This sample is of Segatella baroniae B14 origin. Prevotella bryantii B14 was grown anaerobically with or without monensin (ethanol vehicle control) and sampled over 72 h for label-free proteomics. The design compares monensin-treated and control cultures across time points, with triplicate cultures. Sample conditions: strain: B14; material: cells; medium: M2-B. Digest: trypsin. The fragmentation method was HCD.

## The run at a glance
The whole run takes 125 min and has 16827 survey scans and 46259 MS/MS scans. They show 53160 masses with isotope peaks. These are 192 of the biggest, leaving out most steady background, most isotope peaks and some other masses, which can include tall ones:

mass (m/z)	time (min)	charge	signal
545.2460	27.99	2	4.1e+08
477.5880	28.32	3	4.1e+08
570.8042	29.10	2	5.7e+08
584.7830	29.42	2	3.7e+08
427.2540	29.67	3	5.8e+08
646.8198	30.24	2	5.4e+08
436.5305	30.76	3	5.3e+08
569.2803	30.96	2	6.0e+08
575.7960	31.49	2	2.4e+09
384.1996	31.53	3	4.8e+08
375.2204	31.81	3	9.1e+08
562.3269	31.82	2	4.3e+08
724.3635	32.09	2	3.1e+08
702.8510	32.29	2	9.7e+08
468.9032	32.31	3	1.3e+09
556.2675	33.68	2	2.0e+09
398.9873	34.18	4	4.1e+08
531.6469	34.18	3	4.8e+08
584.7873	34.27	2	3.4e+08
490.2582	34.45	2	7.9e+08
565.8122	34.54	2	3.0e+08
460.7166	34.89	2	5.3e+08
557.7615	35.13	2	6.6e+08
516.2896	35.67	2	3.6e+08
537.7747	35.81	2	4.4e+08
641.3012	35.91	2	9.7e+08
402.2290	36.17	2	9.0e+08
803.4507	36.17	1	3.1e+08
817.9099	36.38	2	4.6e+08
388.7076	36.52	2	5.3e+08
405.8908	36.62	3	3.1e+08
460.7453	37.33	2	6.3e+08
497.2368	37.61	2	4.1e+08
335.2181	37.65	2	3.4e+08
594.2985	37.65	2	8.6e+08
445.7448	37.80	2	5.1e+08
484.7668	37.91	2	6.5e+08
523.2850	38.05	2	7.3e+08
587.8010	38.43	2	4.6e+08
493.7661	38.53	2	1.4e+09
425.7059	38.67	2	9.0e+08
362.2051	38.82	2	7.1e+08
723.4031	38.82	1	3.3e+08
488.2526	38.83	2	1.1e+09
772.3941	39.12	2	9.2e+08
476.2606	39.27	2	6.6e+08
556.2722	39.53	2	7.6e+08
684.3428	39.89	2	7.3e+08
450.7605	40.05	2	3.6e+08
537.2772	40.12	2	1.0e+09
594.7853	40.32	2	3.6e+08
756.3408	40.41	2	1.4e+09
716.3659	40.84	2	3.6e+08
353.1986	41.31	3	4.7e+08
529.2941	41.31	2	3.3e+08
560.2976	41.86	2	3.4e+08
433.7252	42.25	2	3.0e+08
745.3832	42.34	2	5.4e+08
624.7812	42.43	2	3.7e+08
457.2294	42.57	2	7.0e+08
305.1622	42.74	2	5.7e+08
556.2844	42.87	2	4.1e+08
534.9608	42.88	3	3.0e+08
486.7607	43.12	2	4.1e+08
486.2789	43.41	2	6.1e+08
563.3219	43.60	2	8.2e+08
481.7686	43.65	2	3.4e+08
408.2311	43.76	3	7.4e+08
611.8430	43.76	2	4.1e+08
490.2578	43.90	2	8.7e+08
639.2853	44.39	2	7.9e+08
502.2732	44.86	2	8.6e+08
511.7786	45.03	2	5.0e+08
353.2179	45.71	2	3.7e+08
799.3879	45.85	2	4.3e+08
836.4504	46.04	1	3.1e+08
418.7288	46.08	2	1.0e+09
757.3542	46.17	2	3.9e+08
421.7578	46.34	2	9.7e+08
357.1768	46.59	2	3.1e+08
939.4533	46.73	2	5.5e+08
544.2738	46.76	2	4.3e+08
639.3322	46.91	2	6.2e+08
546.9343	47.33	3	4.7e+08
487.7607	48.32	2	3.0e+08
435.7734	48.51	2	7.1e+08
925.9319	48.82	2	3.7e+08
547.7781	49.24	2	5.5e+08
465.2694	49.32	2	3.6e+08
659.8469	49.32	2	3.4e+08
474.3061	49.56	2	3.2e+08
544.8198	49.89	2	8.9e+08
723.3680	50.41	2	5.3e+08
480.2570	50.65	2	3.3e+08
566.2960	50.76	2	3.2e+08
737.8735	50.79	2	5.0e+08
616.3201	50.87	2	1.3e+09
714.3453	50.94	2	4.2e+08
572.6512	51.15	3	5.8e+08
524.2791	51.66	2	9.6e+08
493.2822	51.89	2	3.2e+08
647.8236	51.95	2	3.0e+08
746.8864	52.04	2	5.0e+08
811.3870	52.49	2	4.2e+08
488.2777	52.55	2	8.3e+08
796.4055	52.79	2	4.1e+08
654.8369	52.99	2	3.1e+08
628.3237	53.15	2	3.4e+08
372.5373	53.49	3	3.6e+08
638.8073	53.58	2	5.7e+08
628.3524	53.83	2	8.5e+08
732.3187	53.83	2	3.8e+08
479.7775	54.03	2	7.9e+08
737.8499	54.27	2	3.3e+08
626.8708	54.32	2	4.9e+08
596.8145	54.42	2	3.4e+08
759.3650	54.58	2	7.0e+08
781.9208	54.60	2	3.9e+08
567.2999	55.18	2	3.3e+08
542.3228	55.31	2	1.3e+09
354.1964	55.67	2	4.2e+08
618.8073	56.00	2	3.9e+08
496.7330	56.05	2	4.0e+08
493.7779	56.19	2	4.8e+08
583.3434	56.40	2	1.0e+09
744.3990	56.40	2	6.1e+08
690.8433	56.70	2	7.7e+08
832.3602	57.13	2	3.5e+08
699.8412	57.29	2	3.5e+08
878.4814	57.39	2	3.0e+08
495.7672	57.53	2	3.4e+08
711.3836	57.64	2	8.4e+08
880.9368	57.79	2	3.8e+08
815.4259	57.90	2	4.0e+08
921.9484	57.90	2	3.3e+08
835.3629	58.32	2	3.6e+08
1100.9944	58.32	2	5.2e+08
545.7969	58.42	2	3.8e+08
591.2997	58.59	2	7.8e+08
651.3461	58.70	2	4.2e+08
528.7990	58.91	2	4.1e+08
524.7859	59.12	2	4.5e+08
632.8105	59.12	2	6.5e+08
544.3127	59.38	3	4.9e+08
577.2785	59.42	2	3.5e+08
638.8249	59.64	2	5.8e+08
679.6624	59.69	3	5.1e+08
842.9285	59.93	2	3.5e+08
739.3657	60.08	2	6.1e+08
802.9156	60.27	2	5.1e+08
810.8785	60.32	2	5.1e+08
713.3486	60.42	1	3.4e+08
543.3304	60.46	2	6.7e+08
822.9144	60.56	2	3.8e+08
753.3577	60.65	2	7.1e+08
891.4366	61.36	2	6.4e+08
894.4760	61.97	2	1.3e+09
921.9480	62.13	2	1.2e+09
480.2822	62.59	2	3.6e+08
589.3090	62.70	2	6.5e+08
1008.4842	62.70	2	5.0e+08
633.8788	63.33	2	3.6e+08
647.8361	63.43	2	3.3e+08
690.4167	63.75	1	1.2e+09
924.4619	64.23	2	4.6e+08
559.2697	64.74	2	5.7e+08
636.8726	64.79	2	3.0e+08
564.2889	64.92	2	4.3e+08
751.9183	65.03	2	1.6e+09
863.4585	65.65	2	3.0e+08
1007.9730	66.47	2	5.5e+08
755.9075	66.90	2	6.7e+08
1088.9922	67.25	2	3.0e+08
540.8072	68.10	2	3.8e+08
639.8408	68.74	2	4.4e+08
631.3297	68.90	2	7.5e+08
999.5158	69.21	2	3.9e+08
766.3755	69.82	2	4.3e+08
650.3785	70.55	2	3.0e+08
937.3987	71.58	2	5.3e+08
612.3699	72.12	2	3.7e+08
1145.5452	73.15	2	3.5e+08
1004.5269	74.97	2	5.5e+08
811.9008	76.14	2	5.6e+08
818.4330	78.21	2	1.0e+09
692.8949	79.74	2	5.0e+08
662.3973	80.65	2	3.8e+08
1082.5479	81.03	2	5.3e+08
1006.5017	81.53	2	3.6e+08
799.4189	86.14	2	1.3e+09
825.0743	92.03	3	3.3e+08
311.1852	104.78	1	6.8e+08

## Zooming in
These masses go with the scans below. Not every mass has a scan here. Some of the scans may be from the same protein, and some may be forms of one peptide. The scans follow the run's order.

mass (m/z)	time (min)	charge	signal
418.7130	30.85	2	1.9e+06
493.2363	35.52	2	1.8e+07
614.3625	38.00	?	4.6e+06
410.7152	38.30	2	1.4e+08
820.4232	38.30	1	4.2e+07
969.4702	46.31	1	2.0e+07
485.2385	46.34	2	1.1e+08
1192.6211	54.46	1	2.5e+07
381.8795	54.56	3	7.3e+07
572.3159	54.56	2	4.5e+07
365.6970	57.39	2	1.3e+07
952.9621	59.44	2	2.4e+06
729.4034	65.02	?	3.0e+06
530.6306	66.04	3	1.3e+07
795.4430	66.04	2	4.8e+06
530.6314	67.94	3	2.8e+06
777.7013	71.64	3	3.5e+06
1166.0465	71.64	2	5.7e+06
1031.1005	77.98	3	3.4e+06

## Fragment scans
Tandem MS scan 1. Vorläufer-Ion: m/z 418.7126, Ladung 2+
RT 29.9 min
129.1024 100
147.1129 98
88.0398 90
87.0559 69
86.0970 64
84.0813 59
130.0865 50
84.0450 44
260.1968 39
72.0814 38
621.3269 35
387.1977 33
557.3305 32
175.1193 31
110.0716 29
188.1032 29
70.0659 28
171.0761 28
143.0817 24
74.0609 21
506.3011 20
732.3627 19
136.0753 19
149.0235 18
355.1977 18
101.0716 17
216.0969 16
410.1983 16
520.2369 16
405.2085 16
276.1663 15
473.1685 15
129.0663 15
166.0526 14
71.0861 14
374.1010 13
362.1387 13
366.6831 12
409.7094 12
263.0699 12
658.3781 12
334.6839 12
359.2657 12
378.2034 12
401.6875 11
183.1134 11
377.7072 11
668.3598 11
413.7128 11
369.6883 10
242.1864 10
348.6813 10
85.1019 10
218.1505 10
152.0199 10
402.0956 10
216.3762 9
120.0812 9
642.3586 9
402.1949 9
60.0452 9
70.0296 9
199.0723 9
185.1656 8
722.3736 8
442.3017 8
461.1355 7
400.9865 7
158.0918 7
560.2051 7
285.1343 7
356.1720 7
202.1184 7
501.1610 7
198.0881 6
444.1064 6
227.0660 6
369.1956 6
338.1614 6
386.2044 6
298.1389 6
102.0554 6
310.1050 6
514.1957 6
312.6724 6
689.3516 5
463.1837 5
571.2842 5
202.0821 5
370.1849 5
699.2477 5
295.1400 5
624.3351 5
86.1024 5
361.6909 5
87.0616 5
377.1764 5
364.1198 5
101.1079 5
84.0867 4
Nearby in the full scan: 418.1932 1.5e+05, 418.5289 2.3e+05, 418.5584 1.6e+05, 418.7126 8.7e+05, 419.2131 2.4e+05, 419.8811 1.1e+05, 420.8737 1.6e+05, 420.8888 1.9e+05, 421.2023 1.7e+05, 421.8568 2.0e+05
What each peak is: 72.08 = Imm-V, 74.06 = Imm-T, 84.08 = Imm-K-NH3, 86.10 = Imm-L/I, 87.06 = a1, 88.04 = Imm-D, 101.11 = Imm-K, 129.10 = y1-H2O, 130.09 = y1-NH3, 147.11 = y1, 188.10 = a2, 198.09 = b2-H2O, 199.07 = b2-NH3, 216.10 = b2, 242.19 = y2-H2O, 260.20 = y2, 359.27 = y3, 361.69 = y6^2+, 362.14 = int DM[Oxidation]V, 364.12 = int TDM[Oxidation], 409.71 = precursor-H2O^2+, 410.20 = precursor-NH3^2+, 442.30 = y4-CH4SO, 461.14 = b4-NH3, 463.18 = int TDM[Oxidation]V, 506.30 = y4, 557.33 = y5-CH4SO, 560.21 = b5-NH3, 621.33 = y5, 658.38 = y6-CH4SO, 722.37 = y6
Peptide: NTDM[Oxidation]VLK, 99%
Protein: Uncharacterized protein (PBR_0146, D8DXW1, Segatella baroniae)

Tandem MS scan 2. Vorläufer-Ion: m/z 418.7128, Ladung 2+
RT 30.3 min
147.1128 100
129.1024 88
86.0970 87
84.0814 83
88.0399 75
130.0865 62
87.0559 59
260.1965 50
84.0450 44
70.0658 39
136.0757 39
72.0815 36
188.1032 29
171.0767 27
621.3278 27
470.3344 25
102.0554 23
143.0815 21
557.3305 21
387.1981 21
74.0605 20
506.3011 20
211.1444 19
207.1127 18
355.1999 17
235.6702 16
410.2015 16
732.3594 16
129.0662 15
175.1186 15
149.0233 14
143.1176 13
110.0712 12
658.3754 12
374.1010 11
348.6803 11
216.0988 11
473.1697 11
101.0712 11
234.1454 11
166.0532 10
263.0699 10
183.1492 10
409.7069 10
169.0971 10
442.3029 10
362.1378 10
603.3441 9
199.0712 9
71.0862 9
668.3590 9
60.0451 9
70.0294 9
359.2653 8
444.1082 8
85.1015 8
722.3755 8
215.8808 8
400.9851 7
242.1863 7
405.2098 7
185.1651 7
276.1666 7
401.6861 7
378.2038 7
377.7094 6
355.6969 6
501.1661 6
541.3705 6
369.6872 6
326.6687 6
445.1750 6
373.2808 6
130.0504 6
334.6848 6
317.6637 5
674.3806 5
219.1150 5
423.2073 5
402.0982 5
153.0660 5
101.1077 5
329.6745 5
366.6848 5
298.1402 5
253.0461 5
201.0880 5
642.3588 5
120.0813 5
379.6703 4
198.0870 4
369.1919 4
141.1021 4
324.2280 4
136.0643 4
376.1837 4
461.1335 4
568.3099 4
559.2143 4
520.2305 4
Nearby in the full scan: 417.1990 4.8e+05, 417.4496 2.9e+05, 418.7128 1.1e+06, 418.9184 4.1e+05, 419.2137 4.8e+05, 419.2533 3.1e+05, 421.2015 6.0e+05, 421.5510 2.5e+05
The same precursor as scan 1 and at about the same time. Recurring here: scan 1's b2, y1, y2, y3, y4, y5 and y6.
What each peak is: 72.08 = Imm-V, 74.06 = Imm-T, 84.08 = Imm-K-NH3, 86.10 = Imm-L/I, 87.06 = a1, 88.04 = Imm-D, 101.11 = Imm-K, 129.10 = y1-H2O, 130.09 = y1-NH3, 147.11 = y1, 188.10 = a2, 198.09 = b2-H2O, 199.07 = b2-NH3, 216.10 = b2, 242.19 = y2-H2O, 260.20 = y2, 359.27 = y3, 362.14 = int DM[Oxidation]V, 409.71 = precursor-H2O^2+, 410.20 = precursor-NH3^2+, 442.30 = y4-CH4SO, 461.13 = b4-NH3, 506.30 = y4, 557.33 = y5-CH4SO, 559.21 = b5-H2O, 621.33 = y5, 658.38 = y6-CH4SO, 722.38 = y6
Peptide: NTDM[Oxidation]VLK, 99%
Protein: Uncharacterized protein (PBR_0146, D8DXW1, Segatella baroniae)

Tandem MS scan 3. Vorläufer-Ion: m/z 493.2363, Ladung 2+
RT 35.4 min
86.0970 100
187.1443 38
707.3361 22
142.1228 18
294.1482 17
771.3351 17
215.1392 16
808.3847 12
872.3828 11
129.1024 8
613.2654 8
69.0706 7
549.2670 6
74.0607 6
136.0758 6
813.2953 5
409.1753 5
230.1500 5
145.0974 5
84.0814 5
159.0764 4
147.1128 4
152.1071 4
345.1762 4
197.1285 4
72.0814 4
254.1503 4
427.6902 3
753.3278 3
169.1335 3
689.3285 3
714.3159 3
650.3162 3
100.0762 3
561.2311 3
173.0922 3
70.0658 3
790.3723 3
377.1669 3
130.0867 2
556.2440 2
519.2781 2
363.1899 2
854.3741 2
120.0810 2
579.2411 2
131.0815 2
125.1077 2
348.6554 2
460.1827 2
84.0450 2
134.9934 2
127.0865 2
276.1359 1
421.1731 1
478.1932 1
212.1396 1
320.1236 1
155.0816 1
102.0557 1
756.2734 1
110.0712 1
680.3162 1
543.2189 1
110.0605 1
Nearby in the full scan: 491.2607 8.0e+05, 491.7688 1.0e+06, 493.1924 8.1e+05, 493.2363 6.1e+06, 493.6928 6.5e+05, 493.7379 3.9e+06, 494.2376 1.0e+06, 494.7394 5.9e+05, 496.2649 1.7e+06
What each peak is: 74.06 = Imm-T, 84.08 = Imm-K-NH3, 86.10 = Imm-L/I, 120.08 = Imm-F, 129.10 = y1-H2O, 130.09 = y1-NH3, 131.08 = int TG-CO, 147.11 = y1, 159.08 = int TG, 187.14 = a2, 197.13 = b2-H2O, 215.14 = b2, 230.15 = y2-CH4SO, 254.15 = b3-H2O, 276.14 = y2-H2O, 294.15 = y2, 320.12 = int GFD, 345.18 = y3-CH4SO, 348.66 = y6-H2O^2+, 377.17 = y7-H2O^2+, 409.18 = y3, 421.17 = int TGFD, 427.69 = y8-H2O^2+, 549.27 = y5-CH4SO, 556.24 = y4, 613.27 = y5, 650.32 = y6-CH4SO, 707.34 = y7-CH4SO, 714.32 = y6, 753.33 = y7-H2O, 771.34 = y7, 808.38 = y8-CH4SO, 854.37 = y8-H2O, 872.38 = y8
Peptide: ITGTGFDM[Oxidation]K, 99%
Protein: Uncharacterized protein (PBR_0146, D8DXW1, Segatella baroniae)

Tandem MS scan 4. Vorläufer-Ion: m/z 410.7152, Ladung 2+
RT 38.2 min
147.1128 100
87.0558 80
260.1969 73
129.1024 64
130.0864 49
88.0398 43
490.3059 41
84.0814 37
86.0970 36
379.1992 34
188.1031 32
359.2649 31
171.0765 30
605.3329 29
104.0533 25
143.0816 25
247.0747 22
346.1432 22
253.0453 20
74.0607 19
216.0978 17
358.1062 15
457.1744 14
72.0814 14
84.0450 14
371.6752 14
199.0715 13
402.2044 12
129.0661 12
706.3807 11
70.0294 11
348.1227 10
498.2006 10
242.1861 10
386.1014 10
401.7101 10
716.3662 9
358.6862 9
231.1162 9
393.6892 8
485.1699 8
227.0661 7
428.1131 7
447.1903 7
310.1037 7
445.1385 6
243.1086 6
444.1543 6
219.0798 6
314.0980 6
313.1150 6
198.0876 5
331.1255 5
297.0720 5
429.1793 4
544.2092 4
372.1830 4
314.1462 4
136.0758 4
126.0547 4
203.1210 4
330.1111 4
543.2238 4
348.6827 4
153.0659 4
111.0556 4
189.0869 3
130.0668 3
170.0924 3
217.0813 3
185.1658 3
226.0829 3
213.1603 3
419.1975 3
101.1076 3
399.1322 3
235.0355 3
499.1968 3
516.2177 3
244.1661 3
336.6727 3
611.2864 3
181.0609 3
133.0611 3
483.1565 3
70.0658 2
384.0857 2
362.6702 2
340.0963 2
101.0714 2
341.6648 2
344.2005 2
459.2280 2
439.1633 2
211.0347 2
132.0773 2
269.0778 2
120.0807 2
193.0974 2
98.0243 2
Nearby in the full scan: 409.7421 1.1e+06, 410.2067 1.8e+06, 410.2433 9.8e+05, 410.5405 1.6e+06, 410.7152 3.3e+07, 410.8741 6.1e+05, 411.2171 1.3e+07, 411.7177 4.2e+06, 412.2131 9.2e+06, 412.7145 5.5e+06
Compared with scan 1, the neutral mass is about 15.99 Da lighter. Recurring here: scan 1's b2, y1, y2 and y3. Shifted by that mass: that scan's y4 to 490.31, y5 to 605.33, y6 to 706.38.
What each peak is: 72.08 = Imm-V, 74.06 = Imm-T, 84.08 = Imm-K-NH3, 86.10 = Imm-L/I, 87.06 = a1, 88.04 = Imm-D, 101.11 = Imm-K, 104.05 = Imm-M, 129.10 = y1-H2O, 130.09 = y1-NH3, 147.11 = y1, 185.17 = int VL-CO, 188.10 = a2, 189.09 = int TD-CO, 198.09 = b2-H2O, 199.07 = b2-NH3, 203.12 = int MV-CO, 213.16 = int VL, 216.10 = b2, 217.08 = int TD, 219.08 = int DM-CO, 231.12 = int MV, 242.19 = y2-H2O, 247.07 = int DM, 260.20 = y2, 313.12 = b3-H2O, 314.10 = b3-NH3, 330.11 = int TDM-H2O, 331.13 = b3, 344.20 = int MVL, 346.14 = int DMV, 348.12 = int TDM, 359.26 = y3, 401.71 = precursor-H2O^2+, 402.20 = precursor-NH3^2+, 444.15 = b4-H2O, 445.14 = b4-NH3, 447.19 = int TDMV, 459.23 = int DMVL, 490.31 = y4, 543.22 = b5-H2O, 544.21 = b5-NH3, 605.33 = y5, 706.38 = y6
Peptide: NTDMVLK, 99%
Protein: Uncharacterized protein (PBR_0146, D8DXW1, Segatella baroniae)

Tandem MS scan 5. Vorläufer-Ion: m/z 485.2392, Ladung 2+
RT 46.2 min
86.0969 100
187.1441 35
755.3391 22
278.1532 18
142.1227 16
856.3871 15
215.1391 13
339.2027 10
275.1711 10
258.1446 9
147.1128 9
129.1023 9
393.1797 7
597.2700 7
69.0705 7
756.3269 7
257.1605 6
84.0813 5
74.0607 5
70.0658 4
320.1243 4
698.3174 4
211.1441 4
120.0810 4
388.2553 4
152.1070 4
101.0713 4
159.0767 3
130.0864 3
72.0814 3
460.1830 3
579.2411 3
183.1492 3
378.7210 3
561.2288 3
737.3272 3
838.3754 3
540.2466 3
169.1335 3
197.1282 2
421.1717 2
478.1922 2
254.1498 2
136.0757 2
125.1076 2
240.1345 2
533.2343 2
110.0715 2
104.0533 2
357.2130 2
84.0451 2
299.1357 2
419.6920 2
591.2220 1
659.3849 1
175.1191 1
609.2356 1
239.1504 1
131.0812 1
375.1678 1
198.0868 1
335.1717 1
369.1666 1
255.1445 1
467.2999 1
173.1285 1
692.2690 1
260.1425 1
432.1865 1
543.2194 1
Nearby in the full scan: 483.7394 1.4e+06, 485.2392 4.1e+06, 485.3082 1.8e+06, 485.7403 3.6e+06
Against scan 3, the neutral mass is about 15.99 Da lighter. Shared peaks include scan 3's b2 and y1. Moved by the same mass: scan 3's y2 to 278.15, y3 to 393.18, y4 to 540.25, y5 to 597.27, y6 to 698.32.
What each peak is: 74.06 = Imm-T, 84.08 = Imm-K-NH3, 86.10 = Imm-L/I, 104.05 = Imm-M, 120.08 = Imm-F, 129.10 = y1-H2O, 130.09 = y1-NH3, 131.08 = int TG-CO, 147.11 = y1, 159.08 = int TG, 187.14 = a2, 197.13 = b2-H2O, 215.14 = b2, 254.15 = b3-H2O, 260.14 = y2-H2O, 278.15 = y2, 299.14 = y5^2+, 320.12 = int GFD, 369.17 = y7-H2O^2+, 375.17 = y3-H2O, 393.18 = y3, 419.69 = y8-H2O^2+, 421.17 = int TGFD, 540.25 = y4, 597.27 = y5, 698.32 = y6, 737.33 = y7-H2O, 755.34 = y7, 838.38 = y8-H2O, 856.39 = y8
Peptide: ITGTGFDMK, 99%
Protein: Uncharacterized protein (PBR_0146, D8DXW1, Segatella baroniae)

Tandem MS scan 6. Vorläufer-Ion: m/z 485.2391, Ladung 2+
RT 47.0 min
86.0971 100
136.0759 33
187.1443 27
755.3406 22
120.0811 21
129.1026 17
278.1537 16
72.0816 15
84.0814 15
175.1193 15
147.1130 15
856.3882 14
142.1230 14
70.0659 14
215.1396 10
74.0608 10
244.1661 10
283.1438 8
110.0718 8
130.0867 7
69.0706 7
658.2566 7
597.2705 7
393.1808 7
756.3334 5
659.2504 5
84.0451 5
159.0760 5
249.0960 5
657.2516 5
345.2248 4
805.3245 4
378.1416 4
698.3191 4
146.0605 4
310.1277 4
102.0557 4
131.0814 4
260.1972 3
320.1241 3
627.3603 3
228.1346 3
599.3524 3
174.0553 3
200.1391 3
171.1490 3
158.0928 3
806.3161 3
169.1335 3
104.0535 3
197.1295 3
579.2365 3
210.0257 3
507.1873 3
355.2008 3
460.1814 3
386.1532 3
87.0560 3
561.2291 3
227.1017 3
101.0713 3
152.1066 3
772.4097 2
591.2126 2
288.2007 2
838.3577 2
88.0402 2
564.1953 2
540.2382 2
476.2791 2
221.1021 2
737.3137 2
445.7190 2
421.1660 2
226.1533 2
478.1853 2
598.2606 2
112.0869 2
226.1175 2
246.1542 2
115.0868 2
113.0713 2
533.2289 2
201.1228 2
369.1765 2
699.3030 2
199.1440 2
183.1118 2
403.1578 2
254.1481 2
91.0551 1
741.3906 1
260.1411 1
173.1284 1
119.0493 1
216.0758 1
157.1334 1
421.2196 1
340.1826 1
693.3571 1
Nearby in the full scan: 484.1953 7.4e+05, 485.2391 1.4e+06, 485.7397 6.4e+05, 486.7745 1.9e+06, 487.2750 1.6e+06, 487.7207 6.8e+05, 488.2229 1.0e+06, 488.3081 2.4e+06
The same precursor as scan 5. Recurring here: that scan's b2, y1, y2, y3, y5, y6, y7 and y8.
What each peak is: 74.06 = Imm-T, 84.08 = Imm-K-NH3, 86.10 = Imm-L/I, 88.04 = Imm-D, 104.05 = Imm-M, 120.08 = Imm-F, 129.10 = y1-H2O, 130.09 = y1-NH3, 131.08 = int TG-CO, 147.11 = y1, 159.08 = int TG, 187.14 = a2, 197.13 = b2-H2O, 215.14 = b2, 244.17 = a3, 254.15 = b3-H2O, 260.14 = y2-H2O, 278.15 = y2, 320.12 = int GFD, 355.20 = b4-H2O, 393.18 = y3, 597.27 = y5, 698.32 = y6, 755.34 = y7, 856.39 = y8
Peptide: ITGTGFDMK, 99%
Protein: Uncharacterized protein (PBR_0146, D8DXW1, Segatella baroniae)

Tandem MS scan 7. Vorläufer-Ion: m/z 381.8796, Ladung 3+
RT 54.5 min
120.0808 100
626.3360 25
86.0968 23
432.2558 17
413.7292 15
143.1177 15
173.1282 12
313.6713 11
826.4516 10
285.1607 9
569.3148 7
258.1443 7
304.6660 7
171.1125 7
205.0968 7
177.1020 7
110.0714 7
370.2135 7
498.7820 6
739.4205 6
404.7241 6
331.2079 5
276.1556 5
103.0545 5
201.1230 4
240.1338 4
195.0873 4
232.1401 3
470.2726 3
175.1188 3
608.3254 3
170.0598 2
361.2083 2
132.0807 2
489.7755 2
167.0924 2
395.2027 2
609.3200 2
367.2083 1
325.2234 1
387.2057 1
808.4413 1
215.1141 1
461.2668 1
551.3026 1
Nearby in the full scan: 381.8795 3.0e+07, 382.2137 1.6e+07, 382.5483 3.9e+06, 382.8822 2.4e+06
What each peak is: 86.10 = Imm-L/I, 110.07 = Imm-H, 120.08 = Imm-F, 143.12 = int GL-CO, 167.09 = int GH-CO, 171.11 = int GL, 173.13 = int LS-CO, 175.12 = y1, 177.10 = a2, 195.09 = int GH, 201.12 = int LS, 205.10 = b2, 215.11 = y2-NH3, 232.14 = y2, 240.13 = int GLS-H2O, 258.14 = int GLS, 276.16 = y5-H2O^2+, 285.16 = y5^2+, 304.67 = y6-H2O^2+, 313.67 = y6^2+, 331.21 = y3, 361.21 = y7-H2O^2+, 370.21 = y7^2+, 387.21 = b4-H2O, 395.20 = int SLGH, 404.72 = y8-H2O^2+, 413.73 = y8^2+, 432.26 = y4, 461.27 = y9-H2O^2+, 470.27 = y9^2+, 489.78 = y10-H2O^2+, 498.78 = y10^2+, 551.30 = y5-H2O, 569.31 = y5, 608.33 = y6-H2O, 626.34 = y6, 739.42 = y7, 808.44 = y8-H2O, 826.45 = y8
Peptide: FGLSLGHTVGR, 99%
Protein: Uncharacterized protein (PBR_0146, D8DXW1, Segatella baroniae)

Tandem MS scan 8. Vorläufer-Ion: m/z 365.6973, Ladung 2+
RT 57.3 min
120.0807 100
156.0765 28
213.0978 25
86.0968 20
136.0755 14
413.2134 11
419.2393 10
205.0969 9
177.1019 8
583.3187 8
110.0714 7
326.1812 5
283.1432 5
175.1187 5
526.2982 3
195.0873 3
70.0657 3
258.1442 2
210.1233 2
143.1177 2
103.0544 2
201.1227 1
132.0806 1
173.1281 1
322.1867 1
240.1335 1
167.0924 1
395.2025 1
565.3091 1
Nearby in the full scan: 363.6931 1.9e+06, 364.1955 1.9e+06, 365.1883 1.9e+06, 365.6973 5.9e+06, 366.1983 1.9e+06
Against scan 7, the neutral mass is about 413.24 Da lighter. The peaks in common include scan 7's b2. Shifted by that mass: scan 7's y5 to 156.08 (y1 here), y6 to 213.10 (y2 here), y7 to 326.18 (y3 here), y8 to 413.21 (y4 here).
What each peak is: 86.10 = Imm-L/I, 110.07 = Imm-H, 120.08 = Imm-F, 156.08 = y1, 173.13 = int LS-CO, 177.10 = a2, 195.09 = y2-H2O, 201.12 = int LS, 205.10 = b2, 213.10 = y2, 240.13 = int GLS-H2O, 258.14 = int GLS, 326.18 = y3, 395.20 = y4-H2O, 413.21 = y4, 526.30 = y5, 565.31 = y6-H2O, 583.32 = y6
Peptide: FGLSLGH, 99%
Protein: Uncharacterized protein (PBR_0146, D8DXW1, Segatella baroniae)

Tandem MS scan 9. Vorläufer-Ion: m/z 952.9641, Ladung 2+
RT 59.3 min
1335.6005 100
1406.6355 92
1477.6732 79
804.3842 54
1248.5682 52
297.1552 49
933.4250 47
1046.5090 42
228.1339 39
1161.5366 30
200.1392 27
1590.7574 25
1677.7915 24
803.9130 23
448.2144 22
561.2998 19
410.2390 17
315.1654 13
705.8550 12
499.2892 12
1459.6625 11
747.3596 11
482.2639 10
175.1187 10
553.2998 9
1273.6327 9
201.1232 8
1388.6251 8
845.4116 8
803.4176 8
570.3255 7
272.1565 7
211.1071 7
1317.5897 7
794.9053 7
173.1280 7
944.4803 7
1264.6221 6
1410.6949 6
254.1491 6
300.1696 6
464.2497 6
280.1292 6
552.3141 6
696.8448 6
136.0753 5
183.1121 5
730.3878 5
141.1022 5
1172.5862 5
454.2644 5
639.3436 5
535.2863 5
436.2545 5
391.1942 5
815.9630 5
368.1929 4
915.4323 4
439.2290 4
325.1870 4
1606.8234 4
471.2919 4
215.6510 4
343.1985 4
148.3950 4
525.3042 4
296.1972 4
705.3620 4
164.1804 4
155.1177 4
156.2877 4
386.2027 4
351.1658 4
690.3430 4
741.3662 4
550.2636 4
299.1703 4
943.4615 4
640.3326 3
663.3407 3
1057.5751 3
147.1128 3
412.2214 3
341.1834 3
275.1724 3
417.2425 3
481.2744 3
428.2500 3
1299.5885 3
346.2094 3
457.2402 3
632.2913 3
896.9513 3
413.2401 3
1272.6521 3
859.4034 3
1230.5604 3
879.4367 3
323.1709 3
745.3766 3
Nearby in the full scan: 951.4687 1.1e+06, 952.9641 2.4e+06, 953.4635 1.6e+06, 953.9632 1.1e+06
What each peak is: 173.13 = int LS-CO, 175.12 = y1, 183.11 = int LS-H2O, 200.14 = a2, 201.12 = int LS, 211.11 = b2-NH3, 228.13 = b2, 297.16 = b3-H2O, 315.17 = b3, 343.20 = int SLAA, 391.19 = y3, 410.24 = b4-H2O, 428.25 = b4, 448.21 = y4, 471.29 = a5, 481.27 = b5-H2O, 482.26 = b5-NH3, 499.29 = b5, 552.31 = b6-H2O, 553.30 = b6-NH3, 561.30 = y5, 570.33 = b6, 639.34 = b7-H2O, 640.33 = b7-NH3, 690.34 = y6, 747.36 = y7, 804.38 = y8, 933.43 = y9, 1046.51 = y10, 1161.54 = y11, 1230.56 = y12-H2O, 1248.57 = y12, 1317.59 = y13-H2O, 1335.60 = y13, 1388.63 = y14-H2O, 1406.64 = y14, 1459.66 = y15-H2O, 1477.67 = y15, 1590.76 = y16, 1677.79 = y17
Peptide: NLSLAASSDIEGGEIGSER, 99%
Protein: Uncharacterized protein (PBR_0146, D8DXW1, Segatella baroniae)

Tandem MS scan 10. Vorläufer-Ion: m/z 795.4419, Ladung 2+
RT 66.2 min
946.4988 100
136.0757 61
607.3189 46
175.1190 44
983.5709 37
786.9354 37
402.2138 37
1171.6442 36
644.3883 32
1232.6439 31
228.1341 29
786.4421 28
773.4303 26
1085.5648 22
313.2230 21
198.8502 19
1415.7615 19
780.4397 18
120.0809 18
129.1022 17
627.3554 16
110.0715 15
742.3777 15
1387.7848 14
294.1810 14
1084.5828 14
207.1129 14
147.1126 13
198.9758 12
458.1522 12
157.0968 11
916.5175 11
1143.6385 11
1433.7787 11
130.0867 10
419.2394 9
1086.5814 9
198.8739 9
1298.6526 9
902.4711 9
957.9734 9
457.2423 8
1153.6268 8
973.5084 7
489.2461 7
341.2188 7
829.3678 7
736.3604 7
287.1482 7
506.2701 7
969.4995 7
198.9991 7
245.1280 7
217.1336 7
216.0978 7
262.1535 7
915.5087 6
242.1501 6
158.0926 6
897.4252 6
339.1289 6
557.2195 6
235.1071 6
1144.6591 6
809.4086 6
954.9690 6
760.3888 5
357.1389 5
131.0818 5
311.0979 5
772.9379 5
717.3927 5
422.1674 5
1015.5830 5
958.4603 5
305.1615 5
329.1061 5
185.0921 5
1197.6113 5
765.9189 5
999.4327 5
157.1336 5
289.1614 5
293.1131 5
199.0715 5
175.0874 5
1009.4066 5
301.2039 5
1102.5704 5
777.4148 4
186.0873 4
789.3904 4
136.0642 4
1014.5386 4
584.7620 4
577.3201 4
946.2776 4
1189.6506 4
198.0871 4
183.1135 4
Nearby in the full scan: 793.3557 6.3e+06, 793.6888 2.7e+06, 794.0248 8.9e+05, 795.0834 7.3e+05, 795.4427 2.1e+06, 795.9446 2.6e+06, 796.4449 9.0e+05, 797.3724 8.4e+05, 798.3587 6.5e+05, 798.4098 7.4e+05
What each peak is: 120.08 = Imm-F, 129.10 = a2, 157.10 = b2, 158.09 = y1-NH3, 175.12 = y1, 185.09 = int SP, 217.13 = int PF-CO, 228.13 = b3, 242.15 = int GAI, 245.13 = int PF, 305.16 = y2-NH3, 313.22 = a4, 341.22 = b4, 402.21 = y3-NH3, 419.24 = y3, 489.25 = y4-NH3, 506.27 = y4, 577.32 = b11-H2O^2+, 607.32 = y5, 627.36 = b6-NH3, 644.39 = b6, 717.39 = y12^2+, 736.36 = y6, 786.44 = precursor-H2O^2+, 786.94 = precursor-NH3^2+, 946.50 = y8, 983.57 = b9, 1084.58 = y9-H2O, 1085.56 = y9-NH3, 1153.63 = b11-H2O, 1171.64 = b11, 1232.64 = y10-NH3, 1415.76 = b13, 1433.78 = y12
Peptide: VGAIFRPIETSPFR, 99%
Protein: Uncharacterized protein (PBR_0146, D8DXW1, Segatella baroniae)

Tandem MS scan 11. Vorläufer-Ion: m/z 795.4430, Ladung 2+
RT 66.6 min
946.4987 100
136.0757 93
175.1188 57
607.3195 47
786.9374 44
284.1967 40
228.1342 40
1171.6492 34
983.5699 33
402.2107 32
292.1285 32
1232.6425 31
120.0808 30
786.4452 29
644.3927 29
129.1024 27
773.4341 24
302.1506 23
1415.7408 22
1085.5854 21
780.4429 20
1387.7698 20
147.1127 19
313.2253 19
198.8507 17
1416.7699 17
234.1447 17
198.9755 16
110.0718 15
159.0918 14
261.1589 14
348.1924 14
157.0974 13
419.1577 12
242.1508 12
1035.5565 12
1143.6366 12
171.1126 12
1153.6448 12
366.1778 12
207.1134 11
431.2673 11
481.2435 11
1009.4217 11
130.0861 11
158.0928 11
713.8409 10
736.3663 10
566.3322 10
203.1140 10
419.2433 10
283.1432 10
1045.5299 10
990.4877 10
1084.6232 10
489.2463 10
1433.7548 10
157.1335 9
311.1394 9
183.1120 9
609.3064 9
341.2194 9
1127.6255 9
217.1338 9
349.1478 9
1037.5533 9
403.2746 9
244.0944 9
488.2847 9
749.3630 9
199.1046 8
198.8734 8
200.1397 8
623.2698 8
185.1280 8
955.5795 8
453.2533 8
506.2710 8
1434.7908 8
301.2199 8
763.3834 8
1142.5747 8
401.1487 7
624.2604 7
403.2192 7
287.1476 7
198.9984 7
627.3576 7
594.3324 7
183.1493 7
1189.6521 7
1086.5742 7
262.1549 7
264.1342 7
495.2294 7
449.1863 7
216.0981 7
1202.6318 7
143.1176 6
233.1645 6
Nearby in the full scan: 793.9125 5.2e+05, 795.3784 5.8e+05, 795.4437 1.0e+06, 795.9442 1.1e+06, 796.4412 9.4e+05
Same precursor as scan 10 and at about the same time. The peaks in common include that scan's b9, b11, y1, y3, y4, y5, y6 and y8.
What each peak is: 120.08 = Imm-F, 129.10 = a2, 157.10 = b2, 157.13 = int AI-CO, 158.09 = y1-NH3, 175.12 = y1, 185.13 = int AI, 200.14 = a3, 228.13 = b3, 233.16 = int IF-CO, 242.15 = int GAI, 261.16 = int IF, 313.23 = a4, 341.22 = b4, 402.21 = y3-NH3, 419.24 = y3, 488.28 = b5, 489.25 = y4-NH3, 506.27 = y4, 607.32 = y5, 627.36 = b6-NH3, 644.39 = b6, 736.37 = y6, 786.45 = precursor-H2O^2+, 786.94 = precursor-NH3^2+, 946.50 = y8, 955.58 = a9, 983.57 = b9, 1084.62 = b10, 1085.59 = y9-NH3, 1153.64 = b11-H2O, 1171.65 = b11, 1232.64 = y10-NH3, 1416.77 = y12-NH3
Peptide: VGAIFRPIETSPFR, 99%
Protein: Uncharacterized protein (PBR_0146, D8DXW1, Segatella baroniae)

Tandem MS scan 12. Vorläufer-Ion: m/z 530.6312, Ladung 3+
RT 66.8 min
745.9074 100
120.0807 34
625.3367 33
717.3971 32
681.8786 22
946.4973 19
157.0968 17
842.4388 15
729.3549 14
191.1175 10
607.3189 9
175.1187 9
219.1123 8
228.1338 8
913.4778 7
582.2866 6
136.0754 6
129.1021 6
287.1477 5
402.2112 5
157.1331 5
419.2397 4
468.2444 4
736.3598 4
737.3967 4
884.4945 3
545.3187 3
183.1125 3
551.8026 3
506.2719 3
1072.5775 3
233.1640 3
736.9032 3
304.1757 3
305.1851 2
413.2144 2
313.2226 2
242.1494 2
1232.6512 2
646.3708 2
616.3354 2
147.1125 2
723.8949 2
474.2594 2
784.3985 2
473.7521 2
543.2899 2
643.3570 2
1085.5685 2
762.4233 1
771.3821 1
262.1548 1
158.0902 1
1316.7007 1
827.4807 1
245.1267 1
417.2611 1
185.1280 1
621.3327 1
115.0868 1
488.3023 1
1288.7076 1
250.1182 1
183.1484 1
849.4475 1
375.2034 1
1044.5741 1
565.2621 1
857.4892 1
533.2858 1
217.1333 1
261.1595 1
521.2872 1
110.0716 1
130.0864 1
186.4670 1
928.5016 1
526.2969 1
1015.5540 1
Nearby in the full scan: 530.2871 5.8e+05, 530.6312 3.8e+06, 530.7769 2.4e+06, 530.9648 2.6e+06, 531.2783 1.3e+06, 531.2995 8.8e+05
The same neutral mass as scan 11, in a different charge state and at about the same time. The peaks in common include scan 11's b2, b3, y1, y3, y4, y5, y6 and y8.
What each peak is: 120.08 = Imm-F, 129.10 = a2, 157.10 = b2, 157.13 = int AI-CO, 158.09 = y1-NH3, 175.12 = y1, 185.13 = int AI, 228.13 = b3, 233.16 = int IF-CO, 242.15 = int GAI, 245.13 = y4-NH3^2+, 261.16 = int IF, 304.18 = y2-H2O, 402.21 = y3-NH3, 417.26 = int IFR, 419.24 = y3, 473.75 = y8^2+, 506.27 = y4, 543.29 = y9-NH3^2+, 551.80 = y9^2+, 607.32 = y5, 616.34 = y10-H2O^2+, 625.34 = y10^2+, 681.88 = y11^2+, 717.40 = y12^2+, 736.36 = y6, 736.90 = y13-H2O^2+, 737.40 = y13-NH3^2+, 745.91 = y13^2+, 849.45 = y7, 946.50 = y8, 1085.57 = y9-NH3
Peptide: VGAIFRPIETSPFR, 99%
Protein: Uncharacterized protein (PBR_0146, D8DXW1, Segatella baroniae)
Probable co-eluting peptide: FALFNYGTK, charge 2, m/z 530.78; its peaks: 147.11 = y1, 219.11 = b2, 468.24 = y4, 582.29 = y5, 729.35 = y6, 842.44 = y7, 913.48 = y8

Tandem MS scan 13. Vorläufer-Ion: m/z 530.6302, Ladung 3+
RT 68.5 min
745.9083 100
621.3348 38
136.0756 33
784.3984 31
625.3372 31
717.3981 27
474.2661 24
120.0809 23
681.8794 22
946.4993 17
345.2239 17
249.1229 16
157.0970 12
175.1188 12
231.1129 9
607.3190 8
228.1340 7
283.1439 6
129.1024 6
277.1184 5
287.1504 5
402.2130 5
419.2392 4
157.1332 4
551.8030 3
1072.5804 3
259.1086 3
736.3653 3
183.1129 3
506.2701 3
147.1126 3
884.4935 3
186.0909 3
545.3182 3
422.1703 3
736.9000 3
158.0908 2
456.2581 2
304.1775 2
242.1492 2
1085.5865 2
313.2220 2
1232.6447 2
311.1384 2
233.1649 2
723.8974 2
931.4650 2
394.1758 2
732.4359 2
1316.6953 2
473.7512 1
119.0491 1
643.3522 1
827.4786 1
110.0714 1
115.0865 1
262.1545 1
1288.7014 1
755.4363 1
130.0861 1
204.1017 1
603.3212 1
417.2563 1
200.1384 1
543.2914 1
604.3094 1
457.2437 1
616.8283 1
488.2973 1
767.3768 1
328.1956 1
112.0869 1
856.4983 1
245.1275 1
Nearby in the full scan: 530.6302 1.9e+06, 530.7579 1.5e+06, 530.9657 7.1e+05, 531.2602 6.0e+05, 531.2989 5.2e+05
The same neutral mass as scan 10, at another charge, but 2 min later. The peaks in common include that scan's b3, y1, y3, y4, y5, y6, y8 and y12^2+.
What each peak is: 112.09 = Imm-R-NH3, 120.08 = Imm-F, 129.10 = a2, 157.10 = b2, 158.09 = y1-NH3, 175.12 = y1, 200.14 = a3, 228.13 = b3, 242.15 = int GAI, 245.13 = y4-NH3^2+, 304.18 = y2-H2O, 402.21 = y3-NH3, 419.24 = y3, 473.75 = y8^2+, 488.30 = int AIFR, 506.27 = y4, 543.29 = y9-NH3^2+, 551.80 = y9^2+, 607.32 = y5, 616.83 = y10-NH3^2+, 625.34 = y10^2+, 681.88 = y11^2+, 717.40 = y12^2+, 736.37 = y6, 736.90 = y13-H2O^2+, 745.91 = y13^2+, 946.50 = y8, 1232.64 = y10-NH3
Peptide: VGAIFRPIETSPFR, 99%
Protein: Uncharacterized protein (PBR_0146, D8DXW1, Segatella baroniae)
Probable co-eluting peptide: EFYFEGLR, charge 2, m/z 530.76; its peaks: 277.12 = b2, 345.22 = y3, 474.27 = y4, 621.33 = y5, 784.40 = y6, 931.47 = y7

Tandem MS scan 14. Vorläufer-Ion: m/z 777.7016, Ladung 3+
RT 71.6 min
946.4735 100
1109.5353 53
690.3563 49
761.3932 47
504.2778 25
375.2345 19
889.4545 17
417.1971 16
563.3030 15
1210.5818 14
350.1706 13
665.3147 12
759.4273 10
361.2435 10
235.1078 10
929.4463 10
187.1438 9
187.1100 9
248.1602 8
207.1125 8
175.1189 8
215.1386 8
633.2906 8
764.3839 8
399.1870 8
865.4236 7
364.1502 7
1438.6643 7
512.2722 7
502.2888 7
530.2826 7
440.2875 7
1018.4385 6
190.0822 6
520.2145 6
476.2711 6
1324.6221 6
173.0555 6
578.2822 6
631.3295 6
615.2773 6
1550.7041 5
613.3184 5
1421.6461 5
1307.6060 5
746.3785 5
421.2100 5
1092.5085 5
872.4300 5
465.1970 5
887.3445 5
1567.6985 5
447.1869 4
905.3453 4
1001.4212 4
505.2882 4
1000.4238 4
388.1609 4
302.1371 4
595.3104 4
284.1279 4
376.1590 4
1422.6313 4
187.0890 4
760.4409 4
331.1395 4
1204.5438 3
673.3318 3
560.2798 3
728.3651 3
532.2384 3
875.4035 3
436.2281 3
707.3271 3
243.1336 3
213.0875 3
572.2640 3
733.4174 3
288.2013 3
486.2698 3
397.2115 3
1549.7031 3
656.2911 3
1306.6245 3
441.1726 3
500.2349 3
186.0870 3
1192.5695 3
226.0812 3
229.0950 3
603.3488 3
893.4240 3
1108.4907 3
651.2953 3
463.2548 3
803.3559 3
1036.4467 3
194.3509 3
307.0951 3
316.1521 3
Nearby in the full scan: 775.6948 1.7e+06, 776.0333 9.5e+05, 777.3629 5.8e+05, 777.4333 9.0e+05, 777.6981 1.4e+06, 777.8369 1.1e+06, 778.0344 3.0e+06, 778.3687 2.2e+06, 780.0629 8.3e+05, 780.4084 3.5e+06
What each peak is: 175.12 = y1, 186.09 = int GQ, 187.11 = b2, 187.14 = int TL-CO, 207.11 = int YA-CO, 215.14 = int TL, 229.10 = int NN, 235.11 = int YA, 243.13 = int LE, 288.20 = y2, 302.14 = int AET, 350.17 = b3, 364.15 = int YAE, 375.23 = y3, 421.21 = b4, 436.23 = y7-H2O^2+, 465.20 = int YAET, 486.27 = y4-H2O, 504.28 = y4, 532.24 = b5-H2O, 633.29 = b6-H2O, 651.30 = b6, 673.33 = y5-NH3, 690.36 = y5, 746.38 = b7-H2O, 761.39 = y6, 764.38 = b7, 865.42 = a8, 872.43 = y7-NH3, 889.45 = y7, 893.42 = b8, 929.45 = y8-NH3, 946.47 = y8, 1092.51 = y9-NH3, 1109.54 = y9, 1192.57 = y10-H2O, 1204.54 = b11-H2O, 1210.58 = y10, 1306.62 = y11-H2O, 1307.61 = y11-NH3, 1324.62 = y11, 1421.65 = y12-NH3, 1438.66 = y12, 1549.70 = y13-H2O, 1550.70 = y13-H2O iso1, 1567.70 = y13
Peptide: SVYAETLENNTYGQAWESLR, 99%
Protein: Uncharacterized protein (PBR_0146, D8DXW1, Segatella baroniae)

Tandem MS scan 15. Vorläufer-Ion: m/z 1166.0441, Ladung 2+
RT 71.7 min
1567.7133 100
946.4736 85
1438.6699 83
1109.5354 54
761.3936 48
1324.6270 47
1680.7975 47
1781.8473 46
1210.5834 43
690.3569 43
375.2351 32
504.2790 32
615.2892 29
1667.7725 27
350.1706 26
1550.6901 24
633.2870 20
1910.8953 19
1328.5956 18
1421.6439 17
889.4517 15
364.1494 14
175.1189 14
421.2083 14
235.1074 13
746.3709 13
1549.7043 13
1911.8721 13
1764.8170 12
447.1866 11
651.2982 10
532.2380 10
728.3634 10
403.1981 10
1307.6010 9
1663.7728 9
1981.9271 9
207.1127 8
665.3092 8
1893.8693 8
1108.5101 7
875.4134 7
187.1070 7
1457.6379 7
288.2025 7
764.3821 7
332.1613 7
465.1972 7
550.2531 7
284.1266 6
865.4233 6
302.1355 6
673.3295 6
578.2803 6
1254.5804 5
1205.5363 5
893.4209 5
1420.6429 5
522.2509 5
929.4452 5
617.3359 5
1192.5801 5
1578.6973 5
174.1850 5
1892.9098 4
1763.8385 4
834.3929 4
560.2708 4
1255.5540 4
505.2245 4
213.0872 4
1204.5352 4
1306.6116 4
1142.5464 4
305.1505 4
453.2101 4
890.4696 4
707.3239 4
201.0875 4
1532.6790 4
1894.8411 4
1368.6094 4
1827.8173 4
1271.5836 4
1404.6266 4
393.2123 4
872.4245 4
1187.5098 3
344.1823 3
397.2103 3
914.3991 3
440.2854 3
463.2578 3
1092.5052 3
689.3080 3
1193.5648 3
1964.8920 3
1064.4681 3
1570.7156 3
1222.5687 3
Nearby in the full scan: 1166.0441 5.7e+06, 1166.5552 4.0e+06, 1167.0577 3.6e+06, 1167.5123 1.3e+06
Same neutral mass as scan 14, at another charge and at about the same time. Recurring here: scan 14's y6, y7, y8, y9, y10, y11, y12 and y13.
What each peak is: 175.12 = y1, 187.11 = b2, 201.09 = int AE, 207.11 = int YA-CO, 235.11 = int YA, 284.13 = int AET-H2O, 288.20 = y2, 302.14 = int AET, 332.16 = b3-H2O, 344.18 = int ETL, 350.17 = b3, 364.15 = int YAE, 375.24 = y3, 393.21 = a4, 403.20 = b4-H2O, 421.21 = b4, 465.20 = int YAET, 504.28 = y4, 532.24 = b5-H2O, 550.25 = b5, 633.29 = b6-H2O, 651.30 = b6, 673.33 = y5-NH3, 690.36 = y5, 746.37 = b7-H2O, 761.39 = y6, 764.38 = b7, 872.42 = y7-NH3, 875.41 = b8-H2O, 889.45 = y7, 893.42 = b8, 929.45 = y8-NH3, 946.47 = y8, 1092.51 = y9-NH3, 1109.54 = y9, 1192.58 = y10-H2O, 1193.56 = y10-NH3, 1205.54 = b11-NH3, 1210.58 = y10, 1222.57 = b11, 1306.61 = y11-H2O, 1307.60 = y11-NH3, 1324.63 = y11, 1421.64 = y12-NH3, 1438.67 = y12, 1549.70 = y13-H2O, 1550.69 = y13-NH3, 1567.71 = y13, 1663.77 = y14-NH3, 1680.80 = y14, 1763.84 = y15-H2O, 1764.82 = y15-NH3, 1781.85 = y15, 1827.82 = b16, 1893.87 = y16-NH3, 1910.90 = y16, 1964.89 = y17-NH3, 1981.93 = y17
Peptide: SVYAETLENNTYGQAWESLR, 99%
Protein: Uncharacterized protein (PBR_0146, D8DXW1, Segatella baroniae)

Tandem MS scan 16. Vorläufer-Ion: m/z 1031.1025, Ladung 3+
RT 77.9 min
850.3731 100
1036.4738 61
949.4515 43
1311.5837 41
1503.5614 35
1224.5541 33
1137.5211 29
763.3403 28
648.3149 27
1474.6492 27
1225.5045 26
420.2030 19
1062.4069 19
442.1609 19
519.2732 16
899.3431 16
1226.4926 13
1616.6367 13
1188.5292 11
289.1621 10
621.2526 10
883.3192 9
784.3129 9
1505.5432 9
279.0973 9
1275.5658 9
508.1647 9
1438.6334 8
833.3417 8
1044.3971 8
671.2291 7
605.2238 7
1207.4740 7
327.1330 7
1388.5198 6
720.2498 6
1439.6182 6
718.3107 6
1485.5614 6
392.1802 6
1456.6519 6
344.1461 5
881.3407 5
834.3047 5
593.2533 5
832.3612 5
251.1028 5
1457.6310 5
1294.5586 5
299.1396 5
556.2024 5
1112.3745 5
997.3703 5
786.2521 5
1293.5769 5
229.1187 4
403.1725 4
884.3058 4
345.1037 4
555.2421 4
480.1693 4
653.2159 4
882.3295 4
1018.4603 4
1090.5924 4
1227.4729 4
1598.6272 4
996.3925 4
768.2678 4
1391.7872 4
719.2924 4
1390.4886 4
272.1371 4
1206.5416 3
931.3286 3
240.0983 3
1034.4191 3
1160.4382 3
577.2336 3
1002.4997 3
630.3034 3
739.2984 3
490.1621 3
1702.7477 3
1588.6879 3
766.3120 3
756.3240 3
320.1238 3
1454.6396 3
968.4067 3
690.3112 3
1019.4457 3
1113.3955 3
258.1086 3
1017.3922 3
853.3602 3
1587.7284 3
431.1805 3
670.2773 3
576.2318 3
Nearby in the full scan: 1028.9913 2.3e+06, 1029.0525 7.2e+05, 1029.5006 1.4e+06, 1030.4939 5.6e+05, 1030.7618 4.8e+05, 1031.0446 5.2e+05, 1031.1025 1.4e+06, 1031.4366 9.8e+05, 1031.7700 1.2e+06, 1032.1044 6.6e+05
What each peak is: 229.12 = b2, 251.10 = int YS, 272.14 = y2-NH3, 279.10 = int YD, 289.16 = y2, 299.14 = int YY-CO, 327.13 = int YY, 344.15 = b3, 345.10 = int DDGG, 392.18 = int YDI, 403.17 = y3-NH3, 420.20 = y3, 431.18 = int VSDE, 442.16 = int YYD, 519.27 = y4, 555.24 = int YYDI, 593.25 = a6, 605.22 = int YYDY, 621.25 = b6, 630.30 = y5-H2O, 648.31 = y5, 756.32 = a7, 763.34 = y6, 766.31 = b7-H2O, 784.31 = b7, 832.36 = y7-H2O, 833.34 = y7-NH3, 850.37 = y7, 899.34 = b8, 1018.46 = y9-H2O, 1019.45 = y9-NH3, 1036.47 = y9, 1044.40 = b9-H2O, 1062.41 = b9, 1137.52 = y10, 1206.54 = y11-H2O, 1224.55 = y11, 1293.58 = y12-H2O, 1294.56 = y12-NH3, 1311.58 = y12, 1457.63 = y13-NH3, 1474.65 = y13, 1485.56 = b12-H2O, 1503.56 = b12, 1587.73 = y14, 1598.63 = b13-H2O, 1616.64 = b13, 1702.75 = y15
Peptide: IDDGGYYDYYYDIYSSTSVSDEVMNR selected as M+1, 99%
Protein: Uncharacterized protein (PBR_0146, D8DXW1, Segatella baroniae)

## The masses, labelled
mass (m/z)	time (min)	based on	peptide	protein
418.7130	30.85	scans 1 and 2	NTDM[Oxidation]VLK	Uncharacterized protein (D8DXW1)
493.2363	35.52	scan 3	ITGTGFDM[Oxidation]K	Uncharacterized protein (D8DXW1)
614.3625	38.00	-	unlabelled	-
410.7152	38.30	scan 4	NTDMVLK	Uncharacterized protein (D8DXW1)
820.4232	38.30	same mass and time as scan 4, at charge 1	NTDMVLK	Uncharacterized protein (D8DXW1)
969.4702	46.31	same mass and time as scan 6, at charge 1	ITGTGFDMK	Uncharacterized protein (D8DXW1)
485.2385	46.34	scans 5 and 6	ITGTGFDMK	Uncharacterized protein (D8DXW1)
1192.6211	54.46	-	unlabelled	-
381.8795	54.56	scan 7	FGLSLGHTVGR	Uncharacterized protein (D8DXW1)
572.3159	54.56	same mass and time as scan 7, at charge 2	FGLSLGHTVGR	Uncharacterized protein (D8DXW1)
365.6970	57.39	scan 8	FGLSLGH	Uncharacterized protein (D8DXW1)
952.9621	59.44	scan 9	NLSLAASSDIEGGEIGSER	Uncharacterized protein (D8DXW1)
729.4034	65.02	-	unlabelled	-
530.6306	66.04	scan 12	VGAIFRPIETSPFR	Uncharacterized protein (D8DXW1)
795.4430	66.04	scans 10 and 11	VGAIFRPIETSPFR	Uncharacterized protein (D8DXW1)
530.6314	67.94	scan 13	VGAIFRPIETSPFR	Uncharacterized protein (D8DXW1)
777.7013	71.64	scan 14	SVYAETLENNTYGQAWESLR	Uncharacterized protein (D8DXW1)
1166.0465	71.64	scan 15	SVYAETLENNTYGQAWESLR	Uncharacterized protein (D8DXW1)
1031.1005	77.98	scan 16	IDDGGYYDYYYDIYSSTSVSDEVMNR selected as M+1	Uncharacterized protein (D8DXW1)

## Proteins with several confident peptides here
- Scans 1, 2, 3, 4, 5, 6, 7, 8, 9, 10, 11, 12, 13, 14, 15 and 16: 8 peptides of Uncharacterized protein (PBR_0146, D8DXW1, Segatella baroniae). These scans cover residues 253-295, 307-325, 344-354 and 374-406 of its 531 residues.